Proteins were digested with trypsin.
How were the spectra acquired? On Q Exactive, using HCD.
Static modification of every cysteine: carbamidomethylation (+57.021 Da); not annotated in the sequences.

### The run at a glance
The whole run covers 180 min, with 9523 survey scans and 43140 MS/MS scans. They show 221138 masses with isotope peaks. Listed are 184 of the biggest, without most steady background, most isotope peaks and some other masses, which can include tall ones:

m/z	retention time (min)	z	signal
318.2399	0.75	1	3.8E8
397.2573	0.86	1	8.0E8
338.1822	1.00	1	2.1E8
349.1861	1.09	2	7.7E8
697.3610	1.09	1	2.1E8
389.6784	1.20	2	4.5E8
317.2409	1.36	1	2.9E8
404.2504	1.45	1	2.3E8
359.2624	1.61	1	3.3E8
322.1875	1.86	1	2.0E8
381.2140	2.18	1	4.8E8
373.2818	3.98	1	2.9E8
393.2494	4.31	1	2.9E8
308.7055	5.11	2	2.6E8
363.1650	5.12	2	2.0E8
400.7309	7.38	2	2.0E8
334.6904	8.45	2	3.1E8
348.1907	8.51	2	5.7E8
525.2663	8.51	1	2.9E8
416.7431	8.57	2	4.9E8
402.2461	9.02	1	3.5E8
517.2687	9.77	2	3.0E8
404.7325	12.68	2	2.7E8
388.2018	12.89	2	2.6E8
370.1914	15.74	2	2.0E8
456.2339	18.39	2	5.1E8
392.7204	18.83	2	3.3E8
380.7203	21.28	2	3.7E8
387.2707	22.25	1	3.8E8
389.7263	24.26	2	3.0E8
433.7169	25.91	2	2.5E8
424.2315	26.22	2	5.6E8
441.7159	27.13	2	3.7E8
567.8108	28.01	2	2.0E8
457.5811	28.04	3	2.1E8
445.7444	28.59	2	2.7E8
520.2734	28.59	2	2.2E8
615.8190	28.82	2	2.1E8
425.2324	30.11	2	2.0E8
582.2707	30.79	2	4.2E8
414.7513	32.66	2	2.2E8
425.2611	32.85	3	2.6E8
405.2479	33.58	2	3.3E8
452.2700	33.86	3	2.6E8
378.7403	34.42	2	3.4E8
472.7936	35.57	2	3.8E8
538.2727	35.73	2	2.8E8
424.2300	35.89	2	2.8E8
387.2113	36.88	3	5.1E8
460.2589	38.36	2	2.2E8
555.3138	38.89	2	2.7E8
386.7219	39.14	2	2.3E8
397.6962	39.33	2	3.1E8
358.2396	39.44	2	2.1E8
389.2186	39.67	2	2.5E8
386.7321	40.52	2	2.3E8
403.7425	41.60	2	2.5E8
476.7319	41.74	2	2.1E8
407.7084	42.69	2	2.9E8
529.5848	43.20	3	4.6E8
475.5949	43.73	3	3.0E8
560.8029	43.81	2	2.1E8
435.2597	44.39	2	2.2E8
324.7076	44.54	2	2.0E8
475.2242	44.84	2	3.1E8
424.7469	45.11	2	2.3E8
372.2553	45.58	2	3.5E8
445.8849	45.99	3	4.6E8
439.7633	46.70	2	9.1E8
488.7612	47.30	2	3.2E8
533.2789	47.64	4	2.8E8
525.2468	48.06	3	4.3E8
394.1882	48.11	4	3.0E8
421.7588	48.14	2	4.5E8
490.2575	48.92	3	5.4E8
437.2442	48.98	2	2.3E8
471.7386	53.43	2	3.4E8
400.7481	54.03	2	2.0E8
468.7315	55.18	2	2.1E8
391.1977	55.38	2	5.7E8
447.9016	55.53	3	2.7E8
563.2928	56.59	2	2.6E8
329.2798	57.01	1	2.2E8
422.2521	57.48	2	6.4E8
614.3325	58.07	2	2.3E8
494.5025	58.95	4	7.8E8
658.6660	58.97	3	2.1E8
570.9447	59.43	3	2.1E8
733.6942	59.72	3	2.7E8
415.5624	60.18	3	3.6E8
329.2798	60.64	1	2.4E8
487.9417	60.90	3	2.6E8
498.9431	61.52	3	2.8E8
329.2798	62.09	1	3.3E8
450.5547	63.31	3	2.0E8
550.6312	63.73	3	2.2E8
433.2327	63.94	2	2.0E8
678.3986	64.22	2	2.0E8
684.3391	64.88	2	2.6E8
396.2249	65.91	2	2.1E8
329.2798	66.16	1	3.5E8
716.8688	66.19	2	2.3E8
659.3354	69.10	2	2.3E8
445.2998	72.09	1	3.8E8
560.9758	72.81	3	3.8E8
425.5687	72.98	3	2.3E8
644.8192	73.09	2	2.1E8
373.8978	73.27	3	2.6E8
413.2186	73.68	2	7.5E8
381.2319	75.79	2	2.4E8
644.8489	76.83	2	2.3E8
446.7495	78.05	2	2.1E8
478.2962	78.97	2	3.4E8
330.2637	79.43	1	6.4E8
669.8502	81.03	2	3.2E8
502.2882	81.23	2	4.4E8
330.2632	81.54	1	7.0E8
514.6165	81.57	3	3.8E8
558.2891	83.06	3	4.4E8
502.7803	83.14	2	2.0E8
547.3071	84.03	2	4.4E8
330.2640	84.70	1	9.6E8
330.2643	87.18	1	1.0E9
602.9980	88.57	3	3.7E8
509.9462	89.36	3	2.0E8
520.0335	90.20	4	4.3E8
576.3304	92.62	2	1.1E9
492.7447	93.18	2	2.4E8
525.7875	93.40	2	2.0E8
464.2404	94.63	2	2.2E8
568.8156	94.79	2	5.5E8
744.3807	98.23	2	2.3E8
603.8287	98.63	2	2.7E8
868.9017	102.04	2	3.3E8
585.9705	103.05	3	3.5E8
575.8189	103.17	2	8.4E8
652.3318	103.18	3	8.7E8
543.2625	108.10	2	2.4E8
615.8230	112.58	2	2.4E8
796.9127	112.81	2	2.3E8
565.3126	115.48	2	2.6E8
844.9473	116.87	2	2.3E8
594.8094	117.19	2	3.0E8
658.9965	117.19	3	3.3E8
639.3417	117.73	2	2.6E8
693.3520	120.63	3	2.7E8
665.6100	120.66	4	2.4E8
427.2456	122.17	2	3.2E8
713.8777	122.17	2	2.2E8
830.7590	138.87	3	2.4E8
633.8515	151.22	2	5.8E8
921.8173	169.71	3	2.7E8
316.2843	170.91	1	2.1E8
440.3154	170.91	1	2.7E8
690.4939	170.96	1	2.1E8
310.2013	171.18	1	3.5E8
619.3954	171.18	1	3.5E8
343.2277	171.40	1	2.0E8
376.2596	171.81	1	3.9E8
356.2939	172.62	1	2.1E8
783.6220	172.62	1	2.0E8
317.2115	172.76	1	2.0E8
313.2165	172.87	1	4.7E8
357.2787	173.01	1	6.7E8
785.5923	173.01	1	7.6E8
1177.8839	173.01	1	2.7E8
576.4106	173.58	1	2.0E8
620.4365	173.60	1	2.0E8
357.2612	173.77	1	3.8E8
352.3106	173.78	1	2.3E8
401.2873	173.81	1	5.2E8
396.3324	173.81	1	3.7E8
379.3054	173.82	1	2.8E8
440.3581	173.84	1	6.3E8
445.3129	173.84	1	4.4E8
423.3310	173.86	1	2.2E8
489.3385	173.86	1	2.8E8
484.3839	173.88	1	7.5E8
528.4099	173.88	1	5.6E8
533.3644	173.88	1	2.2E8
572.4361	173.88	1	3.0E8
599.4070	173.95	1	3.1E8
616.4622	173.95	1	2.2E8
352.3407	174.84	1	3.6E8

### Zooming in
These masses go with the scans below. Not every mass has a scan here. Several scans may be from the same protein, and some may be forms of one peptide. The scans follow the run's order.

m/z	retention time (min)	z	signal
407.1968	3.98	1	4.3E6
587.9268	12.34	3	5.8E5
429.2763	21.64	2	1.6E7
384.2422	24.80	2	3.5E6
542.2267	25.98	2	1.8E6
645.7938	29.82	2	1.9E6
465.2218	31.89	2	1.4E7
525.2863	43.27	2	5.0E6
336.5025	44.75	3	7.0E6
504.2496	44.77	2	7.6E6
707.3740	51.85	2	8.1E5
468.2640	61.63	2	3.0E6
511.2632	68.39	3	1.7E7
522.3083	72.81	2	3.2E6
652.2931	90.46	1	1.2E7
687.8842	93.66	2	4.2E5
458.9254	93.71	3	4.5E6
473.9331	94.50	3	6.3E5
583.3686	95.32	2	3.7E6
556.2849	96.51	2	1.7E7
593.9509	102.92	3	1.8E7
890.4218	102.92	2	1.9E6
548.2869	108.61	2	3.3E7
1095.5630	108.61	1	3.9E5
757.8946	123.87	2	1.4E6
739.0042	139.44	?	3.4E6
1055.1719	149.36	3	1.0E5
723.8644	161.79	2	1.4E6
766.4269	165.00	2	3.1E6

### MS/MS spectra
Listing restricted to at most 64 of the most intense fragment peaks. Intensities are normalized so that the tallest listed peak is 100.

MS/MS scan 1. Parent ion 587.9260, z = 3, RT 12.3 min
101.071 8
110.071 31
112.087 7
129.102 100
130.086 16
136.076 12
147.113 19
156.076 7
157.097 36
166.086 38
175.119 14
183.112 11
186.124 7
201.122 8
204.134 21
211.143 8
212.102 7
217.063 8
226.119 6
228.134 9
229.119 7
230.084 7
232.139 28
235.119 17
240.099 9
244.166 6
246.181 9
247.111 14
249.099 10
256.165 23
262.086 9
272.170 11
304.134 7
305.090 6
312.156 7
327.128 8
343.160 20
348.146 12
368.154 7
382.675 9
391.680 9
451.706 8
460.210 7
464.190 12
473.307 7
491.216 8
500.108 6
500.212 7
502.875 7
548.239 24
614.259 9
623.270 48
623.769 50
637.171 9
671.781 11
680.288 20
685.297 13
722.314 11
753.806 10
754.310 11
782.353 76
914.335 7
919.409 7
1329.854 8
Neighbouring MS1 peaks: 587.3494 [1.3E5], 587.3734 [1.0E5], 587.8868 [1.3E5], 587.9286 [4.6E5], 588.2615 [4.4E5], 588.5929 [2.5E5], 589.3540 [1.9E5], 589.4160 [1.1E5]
Top hit: unidentified

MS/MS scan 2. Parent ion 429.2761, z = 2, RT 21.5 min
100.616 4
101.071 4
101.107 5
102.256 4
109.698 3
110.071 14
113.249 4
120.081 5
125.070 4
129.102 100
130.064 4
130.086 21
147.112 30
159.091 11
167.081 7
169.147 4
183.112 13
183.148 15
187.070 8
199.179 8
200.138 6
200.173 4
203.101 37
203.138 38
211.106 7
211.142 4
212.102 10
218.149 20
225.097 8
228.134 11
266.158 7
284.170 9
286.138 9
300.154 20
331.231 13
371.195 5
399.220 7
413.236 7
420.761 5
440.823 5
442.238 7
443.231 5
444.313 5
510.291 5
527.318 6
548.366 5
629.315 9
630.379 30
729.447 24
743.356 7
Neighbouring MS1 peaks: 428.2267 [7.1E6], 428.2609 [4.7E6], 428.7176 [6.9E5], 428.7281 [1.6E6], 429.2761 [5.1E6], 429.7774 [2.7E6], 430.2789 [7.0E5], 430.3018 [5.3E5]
Top hit: KVGELIAK
Assignment confidence: 0.99
Labelled peaks:
101.107,a1
129.102,y1-H2O
130.086,y1-NH3
147.112,y1
200.138,y2-H2O
200.173,a2
211.142,b2-NH3
218.149,y2
286.138,VGE internal
300.154,GEL internal
331.231,y3
399.220,VGEL internal
413.236,GELI internal
420.761,prec-NH3²⁺
444.313,y4
510.291,b5-NH3
527.318,b5
630.379,y6
729.447,y7

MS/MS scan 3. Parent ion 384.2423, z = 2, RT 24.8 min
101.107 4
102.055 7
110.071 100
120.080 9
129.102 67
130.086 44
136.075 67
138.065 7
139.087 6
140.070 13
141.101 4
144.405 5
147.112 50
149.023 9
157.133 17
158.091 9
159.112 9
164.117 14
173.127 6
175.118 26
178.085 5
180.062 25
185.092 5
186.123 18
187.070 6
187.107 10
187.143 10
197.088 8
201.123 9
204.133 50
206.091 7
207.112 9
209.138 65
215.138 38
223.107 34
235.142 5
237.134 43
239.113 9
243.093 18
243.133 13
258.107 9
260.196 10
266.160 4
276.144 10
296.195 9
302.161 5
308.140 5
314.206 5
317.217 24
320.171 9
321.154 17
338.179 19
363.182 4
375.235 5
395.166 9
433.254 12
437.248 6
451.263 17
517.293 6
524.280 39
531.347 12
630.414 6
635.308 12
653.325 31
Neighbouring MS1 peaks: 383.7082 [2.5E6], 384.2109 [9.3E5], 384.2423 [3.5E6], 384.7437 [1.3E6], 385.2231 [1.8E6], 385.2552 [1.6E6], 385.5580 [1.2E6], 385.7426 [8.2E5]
Top hit: HVTILGK
Assignment confidence: 0.99
Labelled peaks:
101.107,Imm-K
110.071,Imm-H
129.102,y1-H2O
130.086,y1-NH3
147.112,y1
173.127,VT-CO internal
186.123,y2-H2O
187.107,y2-NH3
187.143,TI-CO internal
201.123,VT internal
204.133,y2
209.138,a2
215.138,TI internal
237.134,b2
296.195,VTI-H2O internal
314.206,VTI internal
317.217,y3
320.171,b3-H2O
338.179,b3
375.235,prec-H2O²⁺
433.254,b4-H2O
451.263,b4
531.347,y5
630.414,y6

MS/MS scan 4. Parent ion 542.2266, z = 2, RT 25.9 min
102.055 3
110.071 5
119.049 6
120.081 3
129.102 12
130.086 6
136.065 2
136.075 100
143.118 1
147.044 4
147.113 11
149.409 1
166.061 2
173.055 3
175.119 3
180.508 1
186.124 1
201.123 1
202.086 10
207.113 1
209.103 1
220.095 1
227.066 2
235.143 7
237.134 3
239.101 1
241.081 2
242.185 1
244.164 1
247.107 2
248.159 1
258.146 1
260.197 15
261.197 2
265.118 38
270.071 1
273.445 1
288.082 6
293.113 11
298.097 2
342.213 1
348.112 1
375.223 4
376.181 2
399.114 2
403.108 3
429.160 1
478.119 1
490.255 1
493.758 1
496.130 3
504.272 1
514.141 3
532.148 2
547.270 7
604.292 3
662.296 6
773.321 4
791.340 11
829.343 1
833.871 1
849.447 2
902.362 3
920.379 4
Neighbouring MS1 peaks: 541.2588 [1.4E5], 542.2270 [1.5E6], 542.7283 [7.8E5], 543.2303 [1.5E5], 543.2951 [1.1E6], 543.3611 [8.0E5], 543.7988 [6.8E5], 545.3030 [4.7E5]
Top hit: YEEDGDDLK
Assignment confidence: 0.99
Labelled peaks:
102.055,Imm-E
129.102,y1-H2O
130.086,y1-NH3
136.075,Imm-Y
147.113,y1
173.055,DG internal
242.185,y2-H2O
260.197,y2
265.118,a2
288.082,DGD internal
293.113,b2
375.223,y3
403.108,DGDD internal
490.255,y4
547.270,y5
662.296,y6
791.340,y7
920.379,y8

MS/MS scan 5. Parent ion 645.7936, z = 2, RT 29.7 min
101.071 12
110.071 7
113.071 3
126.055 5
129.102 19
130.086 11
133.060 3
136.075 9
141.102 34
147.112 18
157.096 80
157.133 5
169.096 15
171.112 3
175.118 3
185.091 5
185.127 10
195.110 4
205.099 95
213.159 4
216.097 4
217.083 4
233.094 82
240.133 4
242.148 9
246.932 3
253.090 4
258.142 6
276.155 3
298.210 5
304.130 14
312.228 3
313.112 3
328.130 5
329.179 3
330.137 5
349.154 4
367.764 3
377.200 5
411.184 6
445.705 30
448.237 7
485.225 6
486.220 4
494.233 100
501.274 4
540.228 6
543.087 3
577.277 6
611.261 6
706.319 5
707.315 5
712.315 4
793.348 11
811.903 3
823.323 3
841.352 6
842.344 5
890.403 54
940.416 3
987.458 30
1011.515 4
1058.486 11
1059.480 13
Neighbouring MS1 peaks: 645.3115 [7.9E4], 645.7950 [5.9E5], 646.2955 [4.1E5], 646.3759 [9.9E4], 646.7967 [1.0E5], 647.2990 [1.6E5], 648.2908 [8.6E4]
Top hit: TMAPPSEEATEK
Assignment confidence: 0.99
Labelled peaks:
129.102,y1-H2O
130.086,y1-NH3
141.102,AP-CO internal
147.112,y1
157.096,PS-CO internal
169.096,AP internal
185.091,PS internal
195.110,PP internal
205.099,a2
233.094,b2
258.142,y2-H2O
276.155,y2
304.130,b3
377.200,y3
411.184,PPSE internal
445.705,y8²⁺
448.237,y4
485.225,y9-H2O²⁺
494.233,y9²⁺
540.228,PPSEE internal
577.277,y5
611.261,PPSEEA internal
706.319,y6
793.348,y7
890.403,y8
987.458,y9
1058.486,y10
1059.480,y10 M+1

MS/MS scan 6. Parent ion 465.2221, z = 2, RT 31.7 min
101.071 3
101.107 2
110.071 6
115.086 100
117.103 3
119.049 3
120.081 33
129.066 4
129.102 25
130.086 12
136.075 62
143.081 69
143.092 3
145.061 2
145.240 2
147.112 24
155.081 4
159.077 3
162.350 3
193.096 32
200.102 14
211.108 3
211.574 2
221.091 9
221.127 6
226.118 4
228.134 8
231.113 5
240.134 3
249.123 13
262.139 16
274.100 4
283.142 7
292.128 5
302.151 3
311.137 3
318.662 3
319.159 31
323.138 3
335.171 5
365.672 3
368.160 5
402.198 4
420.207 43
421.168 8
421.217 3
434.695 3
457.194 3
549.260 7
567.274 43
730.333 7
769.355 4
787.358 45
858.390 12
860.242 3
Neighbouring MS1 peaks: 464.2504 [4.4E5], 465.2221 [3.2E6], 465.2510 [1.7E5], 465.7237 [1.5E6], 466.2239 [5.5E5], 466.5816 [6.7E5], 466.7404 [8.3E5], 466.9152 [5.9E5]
Top hit: AAGYFTGDK
Assignment confidence: 0.99
Labelled peaks:
101.071,AG-CO internal
101.107,Imm-K
115.086,a2
120.081,Imm-F
129.066,AG internal
129.102,y1-H2O
130.086,y1-NH3
136.075,Imm-Y
143.081,b2
147.112,y1
159.077,TG internal
193.096,GY-CO internal
200.102,b3
221.091,GY internal
221.127,FT-CO internal
231.113,FT-H2O internal
249.123,FT internal
262.139,y2
274.100,TGD internal
283.142,YF-CO internal
292.128,AGY internal
311.137,YF internal
319.159,y3
365.672,y6²⁺
368.160,GYF internal
402.198,y4-H2O
420.207,y4
421.168,FTGD internal
549.260,y5-H2O
567.274,y5
730.333,y6
787.358,y7
858.390,y8

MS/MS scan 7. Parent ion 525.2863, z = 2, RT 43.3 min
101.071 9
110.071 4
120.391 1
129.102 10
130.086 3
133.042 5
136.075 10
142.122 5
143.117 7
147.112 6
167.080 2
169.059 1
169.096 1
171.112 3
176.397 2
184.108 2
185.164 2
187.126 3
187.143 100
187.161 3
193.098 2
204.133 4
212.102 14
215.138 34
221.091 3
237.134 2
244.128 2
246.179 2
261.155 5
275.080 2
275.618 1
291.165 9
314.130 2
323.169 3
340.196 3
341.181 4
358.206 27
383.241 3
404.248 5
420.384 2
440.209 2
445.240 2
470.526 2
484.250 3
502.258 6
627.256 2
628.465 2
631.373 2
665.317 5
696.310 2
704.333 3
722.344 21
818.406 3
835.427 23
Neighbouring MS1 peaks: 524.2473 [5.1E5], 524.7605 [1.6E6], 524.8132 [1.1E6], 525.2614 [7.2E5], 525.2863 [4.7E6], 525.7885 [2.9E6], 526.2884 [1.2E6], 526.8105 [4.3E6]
Top hit: TIIGYGSPNK
Assignment confidence: 0.99
Labelled peaks:
129.102,y1-H2O
130.086,y1-NH3
136.075,Imm-Y
143.117,IG-CO internal
147.112,y1
171.112,IG internal
184.108,PN-CO internal
187.143,a2
193.098,GY-CO internal
212.102,PN internal
215.138,b2
221.091,GY internal
244.128,y2-NH3
261.155,y2
340.196,y3-H2O
341.181,y3-NH3
358.206,y3
445.240,y4
484.250,y5-H2O
502.258,y5
665.317,y6
704.333,y7-H2O
722.344,y7
818.406,y8-NH3
835.427,y8

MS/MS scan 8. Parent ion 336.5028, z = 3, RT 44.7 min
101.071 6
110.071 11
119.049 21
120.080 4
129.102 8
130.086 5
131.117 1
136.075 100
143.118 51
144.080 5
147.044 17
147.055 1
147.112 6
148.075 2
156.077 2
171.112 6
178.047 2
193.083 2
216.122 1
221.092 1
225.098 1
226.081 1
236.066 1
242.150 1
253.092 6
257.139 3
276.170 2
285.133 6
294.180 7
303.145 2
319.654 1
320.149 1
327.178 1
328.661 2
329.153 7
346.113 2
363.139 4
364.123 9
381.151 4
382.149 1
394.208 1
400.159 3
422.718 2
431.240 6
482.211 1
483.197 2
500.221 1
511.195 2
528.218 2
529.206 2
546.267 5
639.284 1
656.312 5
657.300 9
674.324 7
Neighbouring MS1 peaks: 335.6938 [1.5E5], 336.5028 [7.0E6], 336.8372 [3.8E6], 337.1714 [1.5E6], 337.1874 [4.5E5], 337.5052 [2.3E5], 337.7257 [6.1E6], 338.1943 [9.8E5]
Top hit: YGLQDHFK
Assignment confidence: 0.99
Labelled peaks:
101.071,Imm-Q
110.071,Imm-H
120.080,Imm-F
129.102,y1-H2O
130.086,y1-NH3
136.075,Imm-Y
143.118,GL-CO internal
147.112,y1
171.112,GL internal
216.122,y3²⁺
221.092,b2
225.098,DH-CO internal
242.150,LQ internal
253.092,DH internal
257.139,HF-CO internal
276.170,y2-H2O
285.133,HF internal
294.180,y2
328.661,y5-H2O²⁺
329.153,y5-NH3²⁺
381.151,QDH internal
394.208,y6²⁺
400.159,DHF internal
422.718,y7²⁺
431.240,y3
528.218,QDHF internal
546.267,y4
656.312,y5-H2O
657.300,y5-NH3
674.324,y5

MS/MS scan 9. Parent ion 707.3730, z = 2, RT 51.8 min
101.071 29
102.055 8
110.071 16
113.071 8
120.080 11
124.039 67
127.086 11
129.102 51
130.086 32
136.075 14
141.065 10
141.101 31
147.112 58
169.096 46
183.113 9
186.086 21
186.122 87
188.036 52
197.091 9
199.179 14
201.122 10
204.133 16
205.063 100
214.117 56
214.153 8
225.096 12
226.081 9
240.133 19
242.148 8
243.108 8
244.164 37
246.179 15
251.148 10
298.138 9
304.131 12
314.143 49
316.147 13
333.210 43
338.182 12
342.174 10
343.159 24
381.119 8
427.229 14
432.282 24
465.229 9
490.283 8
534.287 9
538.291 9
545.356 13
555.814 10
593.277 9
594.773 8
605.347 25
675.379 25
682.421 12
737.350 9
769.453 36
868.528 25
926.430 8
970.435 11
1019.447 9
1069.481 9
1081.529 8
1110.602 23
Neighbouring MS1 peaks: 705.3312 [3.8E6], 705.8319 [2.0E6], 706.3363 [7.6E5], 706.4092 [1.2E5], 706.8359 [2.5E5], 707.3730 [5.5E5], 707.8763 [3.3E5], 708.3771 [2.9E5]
Top hit: GM[Oxidation]VNQVSHLVSVK
Assignment confidence: 0.90
Labelled peaks:
101.071,Imm-Q
110.071,Imm-H
129.102,y1-H2O
130.086,y1-NH3
141.065,b2-CH4SO
147.112,y1
205.063,b2
240.133,b3-CH4SO
246.179,y2
304.131,b3
333.210,y3
338.182,SHL internal
342.174,VNQ internal
432.282,y4
490.283,y9-NH3²⁺
555.814,y10²⁺
605.347,y11²⁺
675.379,prec-CH4SO²⁺
682.421,y6
769.453,y7
868.528,y8
1081.529,b10

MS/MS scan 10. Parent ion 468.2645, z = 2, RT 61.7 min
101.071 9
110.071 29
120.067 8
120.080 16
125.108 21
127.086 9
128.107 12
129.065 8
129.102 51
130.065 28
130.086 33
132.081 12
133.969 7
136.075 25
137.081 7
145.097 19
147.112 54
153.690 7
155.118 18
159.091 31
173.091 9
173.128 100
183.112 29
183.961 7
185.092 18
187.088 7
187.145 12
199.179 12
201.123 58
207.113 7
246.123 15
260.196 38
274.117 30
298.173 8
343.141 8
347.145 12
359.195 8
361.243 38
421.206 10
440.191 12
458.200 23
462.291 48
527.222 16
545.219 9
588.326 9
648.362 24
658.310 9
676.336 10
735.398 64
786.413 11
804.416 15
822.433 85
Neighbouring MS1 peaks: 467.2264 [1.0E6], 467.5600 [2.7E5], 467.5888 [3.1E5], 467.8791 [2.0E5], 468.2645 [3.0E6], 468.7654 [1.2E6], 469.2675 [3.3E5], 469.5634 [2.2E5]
Top hit: LSSWTTLK
Assignment confidence: 0.99
Labelled peaks:
129.102,y1-H2O
130.086,y1-NH3
147.112,y1
159.091,Imm-W
173.128,a2
183.112,b2-H2O
201.123,b2
246.123,SW-CO internal
260.196,y2
274.117,SW internal
359.195,y6-H2O²⁺
361.243,y3
462.291,y4
735.398,y6
804.416,y7-H2O
822.433,y7

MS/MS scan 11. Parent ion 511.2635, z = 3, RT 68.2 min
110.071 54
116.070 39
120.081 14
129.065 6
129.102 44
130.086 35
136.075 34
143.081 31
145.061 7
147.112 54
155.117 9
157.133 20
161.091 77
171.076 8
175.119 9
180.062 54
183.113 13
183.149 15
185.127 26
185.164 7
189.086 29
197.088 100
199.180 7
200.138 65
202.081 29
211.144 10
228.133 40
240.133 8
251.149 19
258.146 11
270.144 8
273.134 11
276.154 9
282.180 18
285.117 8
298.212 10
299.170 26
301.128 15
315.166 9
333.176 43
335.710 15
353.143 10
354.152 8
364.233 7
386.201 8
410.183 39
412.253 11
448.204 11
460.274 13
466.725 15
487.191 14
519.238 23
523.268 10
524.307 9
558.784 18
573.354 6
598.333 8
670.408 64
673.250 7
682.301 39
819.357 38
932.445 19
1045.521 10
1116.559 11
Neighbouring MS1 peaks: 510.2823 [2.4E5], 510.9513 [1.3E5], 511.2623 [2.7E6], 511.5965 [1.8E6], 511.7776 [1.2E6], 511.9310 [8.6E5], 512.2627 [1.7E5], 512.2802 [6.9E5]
Top hit: TSNIALIHYADGEK
Assignment confidence: 0.99
Labelled peaks:
110.071,Imm-H
129.102,y1-H2O
130.086,y1-NH3
136.075,Imm-Y
147.112,y1
157.133,IA-CO internal
161.091,a2
171.076,b2-H2O
185.127,IA internal
189.086,b2
200.138,NI-CO internal
202.081,SN internal
228.133,NI internal
251.149,IH internal
258.146,y2-H2O
273.134,HY-CO internal
276.154,y2
285.117,b3-H2O
298.212,IAL internal
299.170,NIA internal
301.128,HY internal
315.166,y3-H2O
333.176,y3
364.233,LIH internal
386.201,SNIA internal
410.183,y7²⁺
412.253,NIAL internal
448.204,y4
466.725,y8²⁺
487.191,HYAD internal
519.238,y5
523.268,y9²⁺
558.784,y10²⁺
682.301,y6
819.357,y7
932.445,y8
1045.521,y9
1116.559,y10

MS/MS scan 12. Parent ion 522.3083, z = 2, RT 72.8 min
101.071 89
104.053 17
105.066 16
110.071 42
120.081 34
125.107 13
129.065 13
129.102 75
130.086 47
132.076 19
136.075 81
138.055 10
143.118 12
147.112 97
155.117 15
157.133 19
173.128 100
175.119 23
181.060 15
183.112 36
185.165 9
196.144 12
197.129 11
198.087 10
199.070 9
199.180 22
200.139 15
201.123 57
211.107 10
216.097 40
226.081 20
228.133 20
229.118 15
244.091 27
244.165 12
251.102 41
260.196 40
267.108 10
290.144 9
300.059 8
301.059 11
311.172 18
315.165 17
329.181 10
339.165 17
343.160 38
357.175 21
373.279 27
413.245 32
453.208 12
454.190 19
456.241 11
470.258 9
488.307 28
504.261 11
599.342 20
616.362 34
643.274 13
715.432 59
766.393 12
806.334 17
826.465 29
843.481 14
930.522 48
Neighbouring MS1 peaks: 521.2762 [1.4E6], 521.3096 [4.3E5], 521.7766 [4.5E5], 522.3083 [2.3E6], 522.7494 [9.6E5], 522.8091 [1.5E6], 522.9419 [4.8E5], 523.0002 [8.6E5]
Top hit: LSQVQDILK
Assignment confidence: 0.99
Labelled peaks:
101.071,Imm-Q
129.102,y1-H2O
130.086,y1-NH3
147.112,y1
173.128,a2
183.112,b2-H2O
198.087,SQ-H2O internal
200.139,QV-CO internal
201.123,b2
216.097,SQ internal
228.133,QV internal
229.118,DI internal
244.091,QD internal
260.196,y2
311.172,b3-H2O
315.165,SQV internal
329.181,b3
343.160,VQD internal
357.175,QDI internal
373.279,y3
413.245,y7-H2O²⁺
456.241,VQDI internal
470.258,QDIL internal
488.307,y4
599.342,y5-NH3
616.362,y5
715.432,y6
826.465,y7-NH3
930.522,y8

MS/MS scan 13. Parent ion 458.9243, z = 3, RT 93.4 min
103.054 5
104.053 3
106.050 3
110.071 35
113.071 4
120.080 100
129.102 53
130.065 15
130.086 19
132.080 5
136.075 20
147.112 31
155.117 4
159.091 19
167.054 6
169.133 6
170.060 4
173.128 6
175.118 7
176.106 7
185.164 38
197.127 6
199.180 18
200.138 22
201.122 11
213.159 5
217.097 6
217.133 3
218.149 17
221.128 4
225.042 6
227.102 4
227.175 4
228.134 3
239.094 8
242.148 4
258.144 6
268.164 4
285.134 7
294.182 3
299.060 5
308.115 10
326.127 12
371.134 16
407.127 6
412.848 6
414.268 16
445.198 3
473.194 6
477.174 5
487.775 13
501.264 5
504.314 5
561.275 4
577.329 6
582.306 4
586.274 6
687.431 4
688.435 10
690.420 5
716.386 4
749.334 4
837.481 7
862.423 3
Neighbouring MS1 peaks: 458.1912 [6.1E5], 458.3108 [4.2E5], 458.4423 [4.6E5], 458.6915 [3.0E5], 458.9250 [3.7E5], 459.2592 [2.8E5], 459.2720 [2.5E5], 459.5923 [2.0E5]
Top hit: VIGMHFIYPVAK
Assignment confidence: 0.99
Labelled peaks:
104.053,Imm-M
110.071,Imm-H
120.080,Imm-F
129.102,y1-H2O
130.086,y1-NH3
136.075,Imm-Y
147.112,y1
169.133,PV-CO internal
185.164,a2
197.127,PV internal
200.138,y2-H2O
201.122,y2-NH3
213.159,b2
218.149,y2
268.164,PVA internal
285.134,HF internal
326.127,GMH internal
414.268,y4
473.194,GMHF internal
487.775,y8²⁺
561.275,HFIY internal
577.329,y5
690.420,y6
837.481,y7

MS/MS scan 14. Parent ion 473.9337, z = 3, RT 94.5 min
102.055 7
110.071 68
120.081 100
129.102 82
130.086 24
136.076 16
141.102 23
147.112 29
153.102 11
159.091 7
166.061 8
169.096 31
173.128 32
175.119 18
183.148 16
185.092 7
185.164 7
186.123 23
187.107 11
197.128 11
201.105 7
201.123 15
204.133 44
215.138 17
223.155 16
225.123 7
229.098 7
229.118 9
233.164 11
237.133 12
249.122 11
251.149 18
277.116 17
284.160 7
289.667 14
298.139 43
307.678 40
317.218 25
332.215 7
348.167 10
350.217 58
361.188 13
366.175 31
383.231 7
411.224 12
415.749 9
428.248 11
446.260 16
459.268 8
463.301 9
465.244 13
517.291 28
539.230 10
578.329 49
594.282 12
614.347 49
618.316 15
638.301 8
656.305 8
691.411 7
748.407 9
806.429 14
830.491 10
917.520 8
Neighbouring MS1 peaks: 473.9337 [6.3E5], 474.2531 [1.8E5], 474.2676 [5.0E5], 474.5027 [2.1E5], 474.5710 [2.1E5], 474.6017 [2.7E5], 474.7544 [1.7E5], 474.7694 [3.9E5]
Top hit: IVHIDIDPAEIGK
Assignment confidence: 0.99
Labelled peaks:
102.055,Imm-E
110.071,Imm-H
129.102,y1-H2O
130.086,y1-NH3
147.112,y1
185.164,a2
186.123,y2-H2O
187.107,y2-NH3
204.133,y2
289.667,b5²⁺
298.139,PAE internal
307.678,y6²⁺
317.218,y3
350.217,b3
366.175,HID internal
411.224,PAEI internal
428.248,y4-H2O
446.260,y4
463.301,b4
465.244,VHID internal
517.291,y5
578.329,b5
614.347,y6
691.411,b6

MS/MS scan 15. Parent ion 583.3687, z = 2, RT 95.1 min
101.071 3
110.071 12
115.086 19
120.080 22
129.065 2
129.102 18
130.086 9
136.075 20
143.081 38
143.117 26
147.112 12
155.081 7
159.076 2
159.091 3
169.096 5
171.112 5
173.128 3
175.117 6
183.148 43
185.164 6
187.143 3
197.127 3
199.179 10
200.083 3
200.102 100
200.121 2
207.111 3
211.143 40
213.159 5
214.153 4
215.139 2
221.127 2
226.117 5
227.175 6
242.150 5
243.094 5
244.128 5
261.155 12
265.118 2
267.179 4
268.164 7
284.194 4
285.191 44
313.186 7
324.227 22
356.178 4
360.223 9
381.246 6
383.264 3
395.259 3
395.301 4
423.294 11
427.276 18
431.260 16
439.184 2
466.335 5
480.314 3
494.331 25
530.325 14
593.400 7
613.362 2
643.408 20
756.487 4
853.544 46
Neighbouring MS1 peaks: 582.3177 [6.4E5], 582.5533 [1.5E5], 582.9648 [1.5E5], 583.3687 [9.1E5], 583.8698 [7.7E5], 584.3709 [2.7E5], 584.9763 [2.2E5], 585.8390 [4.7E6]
Top hit: AAGLPIIVAVNK
Assignment confidence: 0.99
Labelled peaks:
101.071,AG-CO internal
115.086,a2
129.065,AG internal
129.102,y1-H2O
130.086,y1-NH3
143.081,b2
143.117,GL-CO internal
147.112,y1
171.112,GL internal
183.148,LP-CO internal
185.164,IV-CO internal
199.179,II-CO internal
200.102,b3
211.143,LP internal
213.159,IV internal
227.175,II internal
242.150,AGL internal
244.128,y2-NH3
261.155,y2
268.164,GLP internal
284.194,IVA internal
285.191,a4
313.186,b4
324.227,LPI internal
360.223,y3
381.246,GLPI internal
383.264,IVAV internal
423.294,PIIV internal
427.276,y8²⁺
431.260,y4
494.331,PIIVA internal
530.325,y5
593.400,PIIVAV internal
643.408,y6
756.487,y7
853.544,y8

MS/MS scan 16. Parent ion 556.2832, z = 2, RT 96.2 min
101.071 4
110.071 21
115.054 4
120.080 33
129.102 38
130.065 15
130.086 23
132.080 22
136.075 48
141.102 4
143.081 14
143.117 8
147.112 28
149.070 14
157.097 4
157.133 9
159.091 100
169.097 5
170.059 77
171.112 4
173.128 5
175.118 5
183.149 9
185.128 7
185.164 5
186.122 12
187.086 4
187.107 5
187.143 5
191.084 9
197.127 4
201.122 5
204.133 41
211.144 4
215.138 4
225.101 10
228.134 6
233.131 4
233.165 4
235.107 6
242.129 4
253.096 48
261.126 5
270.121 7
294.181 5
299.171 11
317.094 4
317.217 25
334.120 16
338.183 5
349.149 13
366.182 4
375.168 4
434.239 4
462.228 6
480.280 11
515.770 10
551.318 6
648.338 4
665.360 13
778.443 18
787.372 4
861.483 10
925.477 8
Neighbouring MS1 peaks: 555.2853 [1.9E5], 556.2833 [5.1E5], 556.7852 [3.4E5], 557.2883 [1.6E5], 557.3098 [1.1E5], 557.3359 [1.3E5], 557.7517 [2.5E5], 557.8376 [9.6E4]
Top hit: WM[Oxidation]LNAYLGK
Assignment confidence: 0.99
Labelled peaks:
129.102,y1-H2O
130.086,y1-NH3
136.075,Imm-Y
147.112,y1
159.091,Imm-W
186.122,y2-H2O
187.107,y2-NH3
204.133,y2
270.121,b2-CH4SO
299.171,LNA internal
317.217,y3
334.120,b2
349.149,NAY internal
375.168,M[Oxidation]LN internal
480.280,y4
551.318,y5
648.338,y6-NH3
665.360,y6
778.443,y7
861.483,y8-CH4SO
925.477,y8

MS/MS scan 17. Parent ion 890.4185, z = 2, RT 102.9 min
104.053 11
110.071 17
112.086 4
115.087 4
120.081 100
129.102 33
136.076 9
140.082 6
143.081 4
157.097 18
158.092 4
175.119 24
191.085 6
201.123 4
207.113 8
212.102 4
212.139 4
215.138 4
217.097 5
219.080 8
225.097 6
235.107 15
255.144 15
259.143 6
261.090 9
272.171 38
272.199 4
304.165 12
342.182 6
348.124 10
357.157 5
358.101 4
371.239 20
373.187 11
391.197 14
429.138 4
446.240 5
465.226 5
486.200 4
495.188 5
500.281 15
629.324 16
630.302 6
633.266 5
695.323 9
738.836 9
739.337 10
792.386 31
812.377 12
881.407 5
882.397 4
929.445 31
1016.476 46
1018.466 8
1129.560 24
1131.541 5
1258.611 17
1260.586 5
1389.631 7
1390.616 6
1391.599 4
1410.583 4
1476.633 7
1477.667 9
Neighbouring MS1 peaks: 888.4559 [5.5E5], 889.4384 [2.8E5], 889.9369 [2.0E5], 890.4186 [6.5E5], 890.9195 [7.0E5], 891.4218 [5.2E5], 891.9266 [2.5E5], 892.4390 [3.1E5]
Top hit: GVFSMELSHYEEVPR
Assignment confidence: 0.99
Labelled peaks:
104.053,Imm-M
110.071,Imm-H
112.086,Imm-R-NH3
120.081,Imm-F
129.102,a2
136.076,Imm-Y
157.097,b2
158.092,y1-NH3
175.119,y1
191.085,SM-CO internal
201.123,LS internal
207.113,FS-CO internal
217.097,FS-H2O internal
219.080,SM internal
225.097,SH internal
235.107,FS internal
255.144,y2-NH3
261.090,ME internal
272.171,y2
304.165,b3
348.124,SME internal
371.239,y3
373.187,b4-H2O
391.197,b4
465.226,y7²⁺
495.188,FSME internal
500.281,y4
629.324,y5
633.266,b6-H2O
695.323,y11²⁺
738.836,y12²⁺
739.337,y12²⁺ M+1
792.386,y6
812.377,y13²⁺
881.407,prec-H2O²⁺
929.445,y7
1016.476,y8
1129.560,y9
1258.611,y10
1389.631,y11
1391.599,b12-H2O

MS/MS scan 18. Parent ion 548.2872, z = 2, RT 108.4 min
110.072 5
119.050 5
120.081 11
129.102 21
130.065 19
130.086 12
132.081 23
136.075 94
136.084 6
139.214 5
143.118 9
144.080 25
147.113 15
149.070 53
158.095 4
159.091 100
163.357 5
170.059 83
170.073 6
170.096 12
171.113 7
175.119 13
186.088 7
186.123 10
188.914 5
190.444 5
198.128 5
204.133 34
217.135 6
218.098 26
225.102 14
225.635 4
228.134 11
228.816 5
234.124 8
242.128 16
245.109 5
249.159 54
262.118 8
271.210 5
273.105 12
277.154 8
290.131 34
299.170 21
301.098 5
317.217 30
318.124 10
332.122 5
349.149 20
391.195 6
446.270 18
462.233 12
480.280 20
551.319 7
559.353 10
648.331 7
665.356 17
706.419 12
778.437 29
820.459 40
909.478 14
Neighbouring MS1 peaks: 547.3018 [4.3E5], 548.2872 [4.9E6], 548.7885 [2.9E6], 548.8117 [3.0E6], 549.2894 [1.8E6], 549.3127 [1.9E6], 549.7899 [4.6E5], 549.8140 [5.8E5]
Relative to scan 16, the neutral mass is about 15.99 Da lighter. The peaks in common include that scan's y1, y2, y3, y4, y5, y6 and y7. Moved by the same mass: scan 16's b2 to 318.124, y8 to 909.478.
Top hit: WMLNAYLGK
Assignment confidence: 0.99
Labelled peaks:
129.102,y1-H2O
130.086,y1-NH3
136.075,Imm-Y
147.113,y1
159.091,Imm-W
186.123,y2-H2O
204.133,y2
290.131,a2
299.170,LNA internal
317.217,y3
318.124,b2
349.149,NAY internal
462.233,LNAY internal
480.280,y4
551.319,y5
648.331,y6-NH3
665.356,y6
778.437,y7
909.478,y8

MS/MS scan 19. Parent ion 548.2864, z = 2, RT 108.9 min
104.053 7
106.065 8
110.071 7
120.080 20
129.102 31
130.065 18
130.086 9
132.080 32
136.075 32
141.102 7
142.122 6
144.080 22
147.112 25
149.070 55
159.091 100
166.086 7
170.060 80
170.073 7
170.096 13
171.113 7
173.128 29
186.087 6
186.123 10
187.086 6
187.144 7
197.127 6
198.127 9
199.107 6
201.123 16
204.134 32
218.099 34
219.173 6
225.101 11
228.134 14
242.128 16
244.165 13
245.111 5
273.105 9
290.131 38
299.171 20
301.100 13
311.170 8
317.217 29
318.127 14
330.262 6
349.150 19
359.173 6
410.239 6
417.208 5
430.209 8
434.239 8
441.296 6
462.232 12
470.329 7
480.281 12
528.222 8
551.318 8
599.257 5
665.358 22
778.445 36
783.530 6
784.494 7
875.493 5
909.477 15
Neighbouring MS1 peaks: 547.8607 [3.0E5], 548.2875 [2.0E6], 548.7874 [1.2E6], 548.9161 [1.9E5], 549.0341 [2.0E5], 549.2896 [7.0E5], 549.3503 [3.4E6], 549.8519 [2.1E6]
Same precursor as scan 18. Recurring here: scan 18's y1, y2, y3, y4, y5, y6, y7 and y8.
Top hit: WMLNAYLGK
Assignment confidence: 0.99
Labelled peaks:
104.053,Imm-M
129.102,y1-H2O
130.086,y1-NH3
136.075,Imm-Y
147.112,y1
159.091,Imm-W
186.123,y2-H2O
204.134,y2
290.131,a2
299.171,LNA internal
317.217,y3
318.127,b2
349.150,NAY internal
359.173,MLN internal
430.209,MLNA internal
462.232,LNAY internal
480.281,y4
528.222,b4-NH3
551.318,y5
599.257,b5-NH3
665.358,y6
778.445,y7
909.477,y8

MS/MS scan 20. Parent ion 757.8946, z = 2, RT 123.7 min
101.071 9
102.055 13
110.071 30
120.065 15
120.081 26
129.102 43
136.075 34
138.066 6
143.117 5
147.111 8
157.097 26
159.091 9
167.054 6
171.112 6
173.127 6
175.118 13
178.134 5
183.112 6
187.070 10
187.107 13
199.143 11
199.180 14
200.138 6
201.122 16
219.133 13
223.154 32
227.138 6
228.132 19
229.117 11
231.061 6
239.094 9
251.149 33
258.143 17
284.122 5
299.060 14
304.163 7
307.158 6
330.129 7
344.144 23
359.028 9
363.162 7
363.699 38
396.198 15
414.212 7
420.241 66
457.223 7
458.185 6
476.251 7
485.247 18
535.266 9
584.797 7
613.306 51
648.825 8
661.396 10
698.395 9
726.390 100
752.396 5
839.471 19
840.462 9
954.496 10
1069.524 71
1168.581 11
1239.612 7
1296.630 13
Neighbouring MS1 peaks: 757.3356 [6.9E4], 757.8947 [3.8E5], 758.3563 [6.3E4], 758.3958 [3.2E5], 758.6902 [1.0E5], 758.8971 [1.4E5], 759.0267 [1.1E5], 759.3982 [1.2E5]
Top hit: HIYAQLIDDVAGVT
Assignment confidence: 0.99
Labelled peaks:
101.071,Imm-Q
102.055,y1-H2O
110.071,Imm-H
120.065,y1
129.102,GV-CO internal
136.075,Imm-Y
143.117,VA-CO internal
157.097,GV internal
171.112,VA internal
201.122,y2-H2O
219.133,y2
223.154,a2
228.132,VAG internal
229.117,ID internal
231.061,DD internal
251.149,b2
258.143,y3-H2O
330.129,DDV internal
344.144,IDD internal
363.162,YAQ internal
396.198,b3-H2O
414.212,b3
420.241,b7²⁺
457.223,LIDD internal
485.247,b4
535.266,b9²⁺
584.797,b10²⁺
613.306,b5
648.825,b12²⁺
698.395,a6
726.390,b6
839.471,b7
954.496,b8
1069.524,b9
1168.581,b10
1239.612,b11
1296.630,b12

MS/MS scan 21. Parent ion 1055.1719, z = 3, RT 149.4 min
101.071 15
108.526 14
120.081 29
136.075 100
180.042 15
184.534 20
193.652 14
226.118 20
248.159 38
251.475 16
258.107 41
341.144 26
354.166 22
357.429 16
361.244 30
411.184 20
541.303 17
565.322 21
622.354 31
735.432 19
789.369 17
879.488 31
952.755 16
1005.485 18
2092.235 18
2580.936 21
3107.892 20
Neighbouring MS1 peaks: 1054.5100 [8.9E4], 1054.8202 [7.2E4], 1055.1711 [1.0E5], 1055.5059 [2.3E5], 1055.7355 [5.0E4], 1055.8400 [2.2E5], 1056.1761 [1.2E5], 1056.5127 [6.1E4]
Top hit: QELGISFPQDGYAGNLTSYENGSIGGFITK
Assignment confidence: 0.60
Labelled peaks:
101.071,a1
120.081,Imm-F
136.075,Imm-Y
226.118,PQ internal
248.159,y2
258.107,b2
341.144,PQD internal
354.166,b3-NH3
361.244,y3
411.184,b4-NH3
541.303,b5
622.354,y6
735.432,y7
879.488,y9

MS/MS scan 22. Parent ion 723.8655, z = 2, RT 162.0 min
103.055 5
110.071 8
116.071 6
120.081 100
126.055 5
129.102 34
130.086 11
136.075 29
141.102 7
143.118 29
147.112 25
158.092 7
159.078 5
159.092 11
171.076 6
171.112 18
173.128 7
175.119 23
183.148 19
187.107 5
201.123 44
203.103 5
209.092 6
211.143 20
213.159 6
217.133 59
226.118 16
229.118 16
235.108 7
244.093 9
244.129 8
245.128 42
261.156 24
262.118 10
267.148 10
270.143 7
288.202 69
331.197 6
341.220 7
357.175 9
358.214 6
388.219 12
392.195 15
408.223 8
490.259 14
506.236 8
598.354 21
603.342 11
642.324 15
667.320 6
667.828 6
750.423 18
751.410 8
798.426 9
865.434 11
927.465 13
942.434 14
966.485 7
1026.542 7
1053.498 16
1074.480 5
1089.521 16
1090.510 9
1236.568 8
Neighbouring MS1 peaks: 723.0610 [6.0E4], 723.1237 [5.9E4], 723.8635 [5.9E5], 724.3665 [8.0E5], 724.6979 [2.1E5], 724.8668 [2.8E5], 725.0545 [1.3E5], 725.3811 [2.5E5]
Top hit: IPFFNWSFFNK
Assignment confidence: 0.99
Labelled peaks:
120.081,Imm-F
129.102,y1-H2O
130.086,y1-NH3
147.112,y1
159.092,Imm-W
183.148,a2
211.143,b2
244.129,y2-NH3
261.156,y2
358.214,b3
392.195,PFF internal
408.223,y3
506.236,PFFN internal
642.324,y5
667.320,y10²⁺
667.828,y10²⁺ M+1
942.434,y7
1089.521,y8
1236.568,y9

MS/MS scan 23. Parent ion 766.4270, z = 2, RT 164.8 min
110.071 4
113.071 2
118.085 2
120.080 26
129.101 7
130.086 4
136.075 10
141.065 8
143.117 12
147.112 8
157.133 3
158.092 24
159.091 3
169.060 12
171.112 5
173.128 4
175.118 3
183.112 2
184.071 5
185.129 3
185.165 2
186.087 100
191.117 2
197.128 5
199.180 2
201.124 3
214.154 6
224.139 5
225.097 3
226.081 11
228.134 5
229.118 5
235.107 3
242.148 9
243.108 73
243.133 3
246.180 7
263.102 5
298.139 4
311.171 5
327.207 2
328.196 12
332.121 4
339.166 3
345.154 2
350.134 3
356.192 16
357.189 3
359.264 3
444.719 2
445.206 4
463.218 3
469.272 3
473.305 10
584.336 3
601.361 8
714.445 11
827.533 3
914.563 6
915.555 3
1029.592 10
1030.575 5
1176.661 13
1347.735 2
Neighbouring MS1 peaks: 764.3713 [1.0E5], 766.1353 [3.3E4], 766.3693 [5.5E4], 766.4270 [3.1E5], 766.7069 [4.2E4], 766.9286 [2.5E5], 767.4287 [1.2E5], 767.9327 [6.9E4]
Top hit: NAGIFDSIIQNIVK
Assignment confidence: 0.99
Labelled peaks:
120.080,Imm-F
129.101,y1-H2O
130.086,y1-NH3
143.117,GI-CO internal
147.112,y1
158.092,a2
169.060,b2-NH3
171.112,GI internal
173.128,SI-CO internal
183.112,SI-H2O internal
186.087,b2
201.124,SI internal
214.154,IQ-CO internal
225.097,b3-H2O
226.081,b3-NH3
228.134,NI internal
235.107,FD-CO internal
242.148,IQ internal
243.108,b3
246.180,y2
263.102,FD internal
328.196,a4
332.121,FDS-H2O internal
339.166,b4-NH3
350.134,FDS internal
356.192,b4
359.264,y3
463.218,IFDS internal
469.272,IIQN internal
473.305,y4
584.336,y5-NH3
601.361,y5
714.445,y6
827.533,y7
914.563,y8
1029.592,y9
1176.661,y10

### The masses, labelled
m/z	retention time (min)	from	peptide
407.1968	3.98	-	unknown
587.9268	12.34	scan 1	unknown
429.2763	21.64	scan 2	KVGELIAK
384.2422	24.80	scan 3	HVTILGK
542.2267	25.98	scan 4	YEEDGDDLK
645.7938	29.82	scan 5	TMAPPSEEATEK
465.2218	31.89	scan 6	AAGYFTGDK
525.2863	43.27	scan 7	TIIGYGSPNK
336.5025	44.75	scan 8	YGLQDHFK
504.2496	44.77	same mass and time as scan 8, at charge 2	YGLQDHFK
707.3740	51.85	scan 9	GM[Oxidation]VNQVSHLVSVK
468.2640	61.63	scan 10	LSSWTTLK
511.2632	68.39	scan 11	TSNIALIHYADGEK
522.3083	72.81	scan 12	LSQVQDILK
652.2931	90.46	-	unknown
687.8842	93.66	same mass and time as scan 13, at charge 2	VIGMHFIYPVAK
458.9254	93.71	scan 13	VIGMHFIYPVAK
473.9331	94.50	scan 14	IVHIDIDPAEIGK
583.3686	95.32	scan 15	AAGLPIIVAVNK
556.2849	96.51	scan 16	WM[Oxidation]LNAYLGK
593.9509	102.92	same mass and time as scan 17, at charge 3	GVFSMELSHYEEVPR
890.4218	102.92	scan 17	GVFSMELSHYEEVPR
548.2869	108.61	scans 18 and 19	WMLNAYLGK
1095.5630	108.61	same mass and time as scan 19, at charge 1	WMLNAYLGK
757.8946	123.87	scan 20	HIYAQLIDDVAGVT
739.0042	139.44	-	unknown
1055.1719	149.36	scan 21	QELGISFPQDGYAGNLTSYENGSIGGFITK (uncertain)
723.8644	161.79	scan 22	IPFFNWSFFNK
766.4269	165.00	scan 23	NAGIFDSIIQNIVK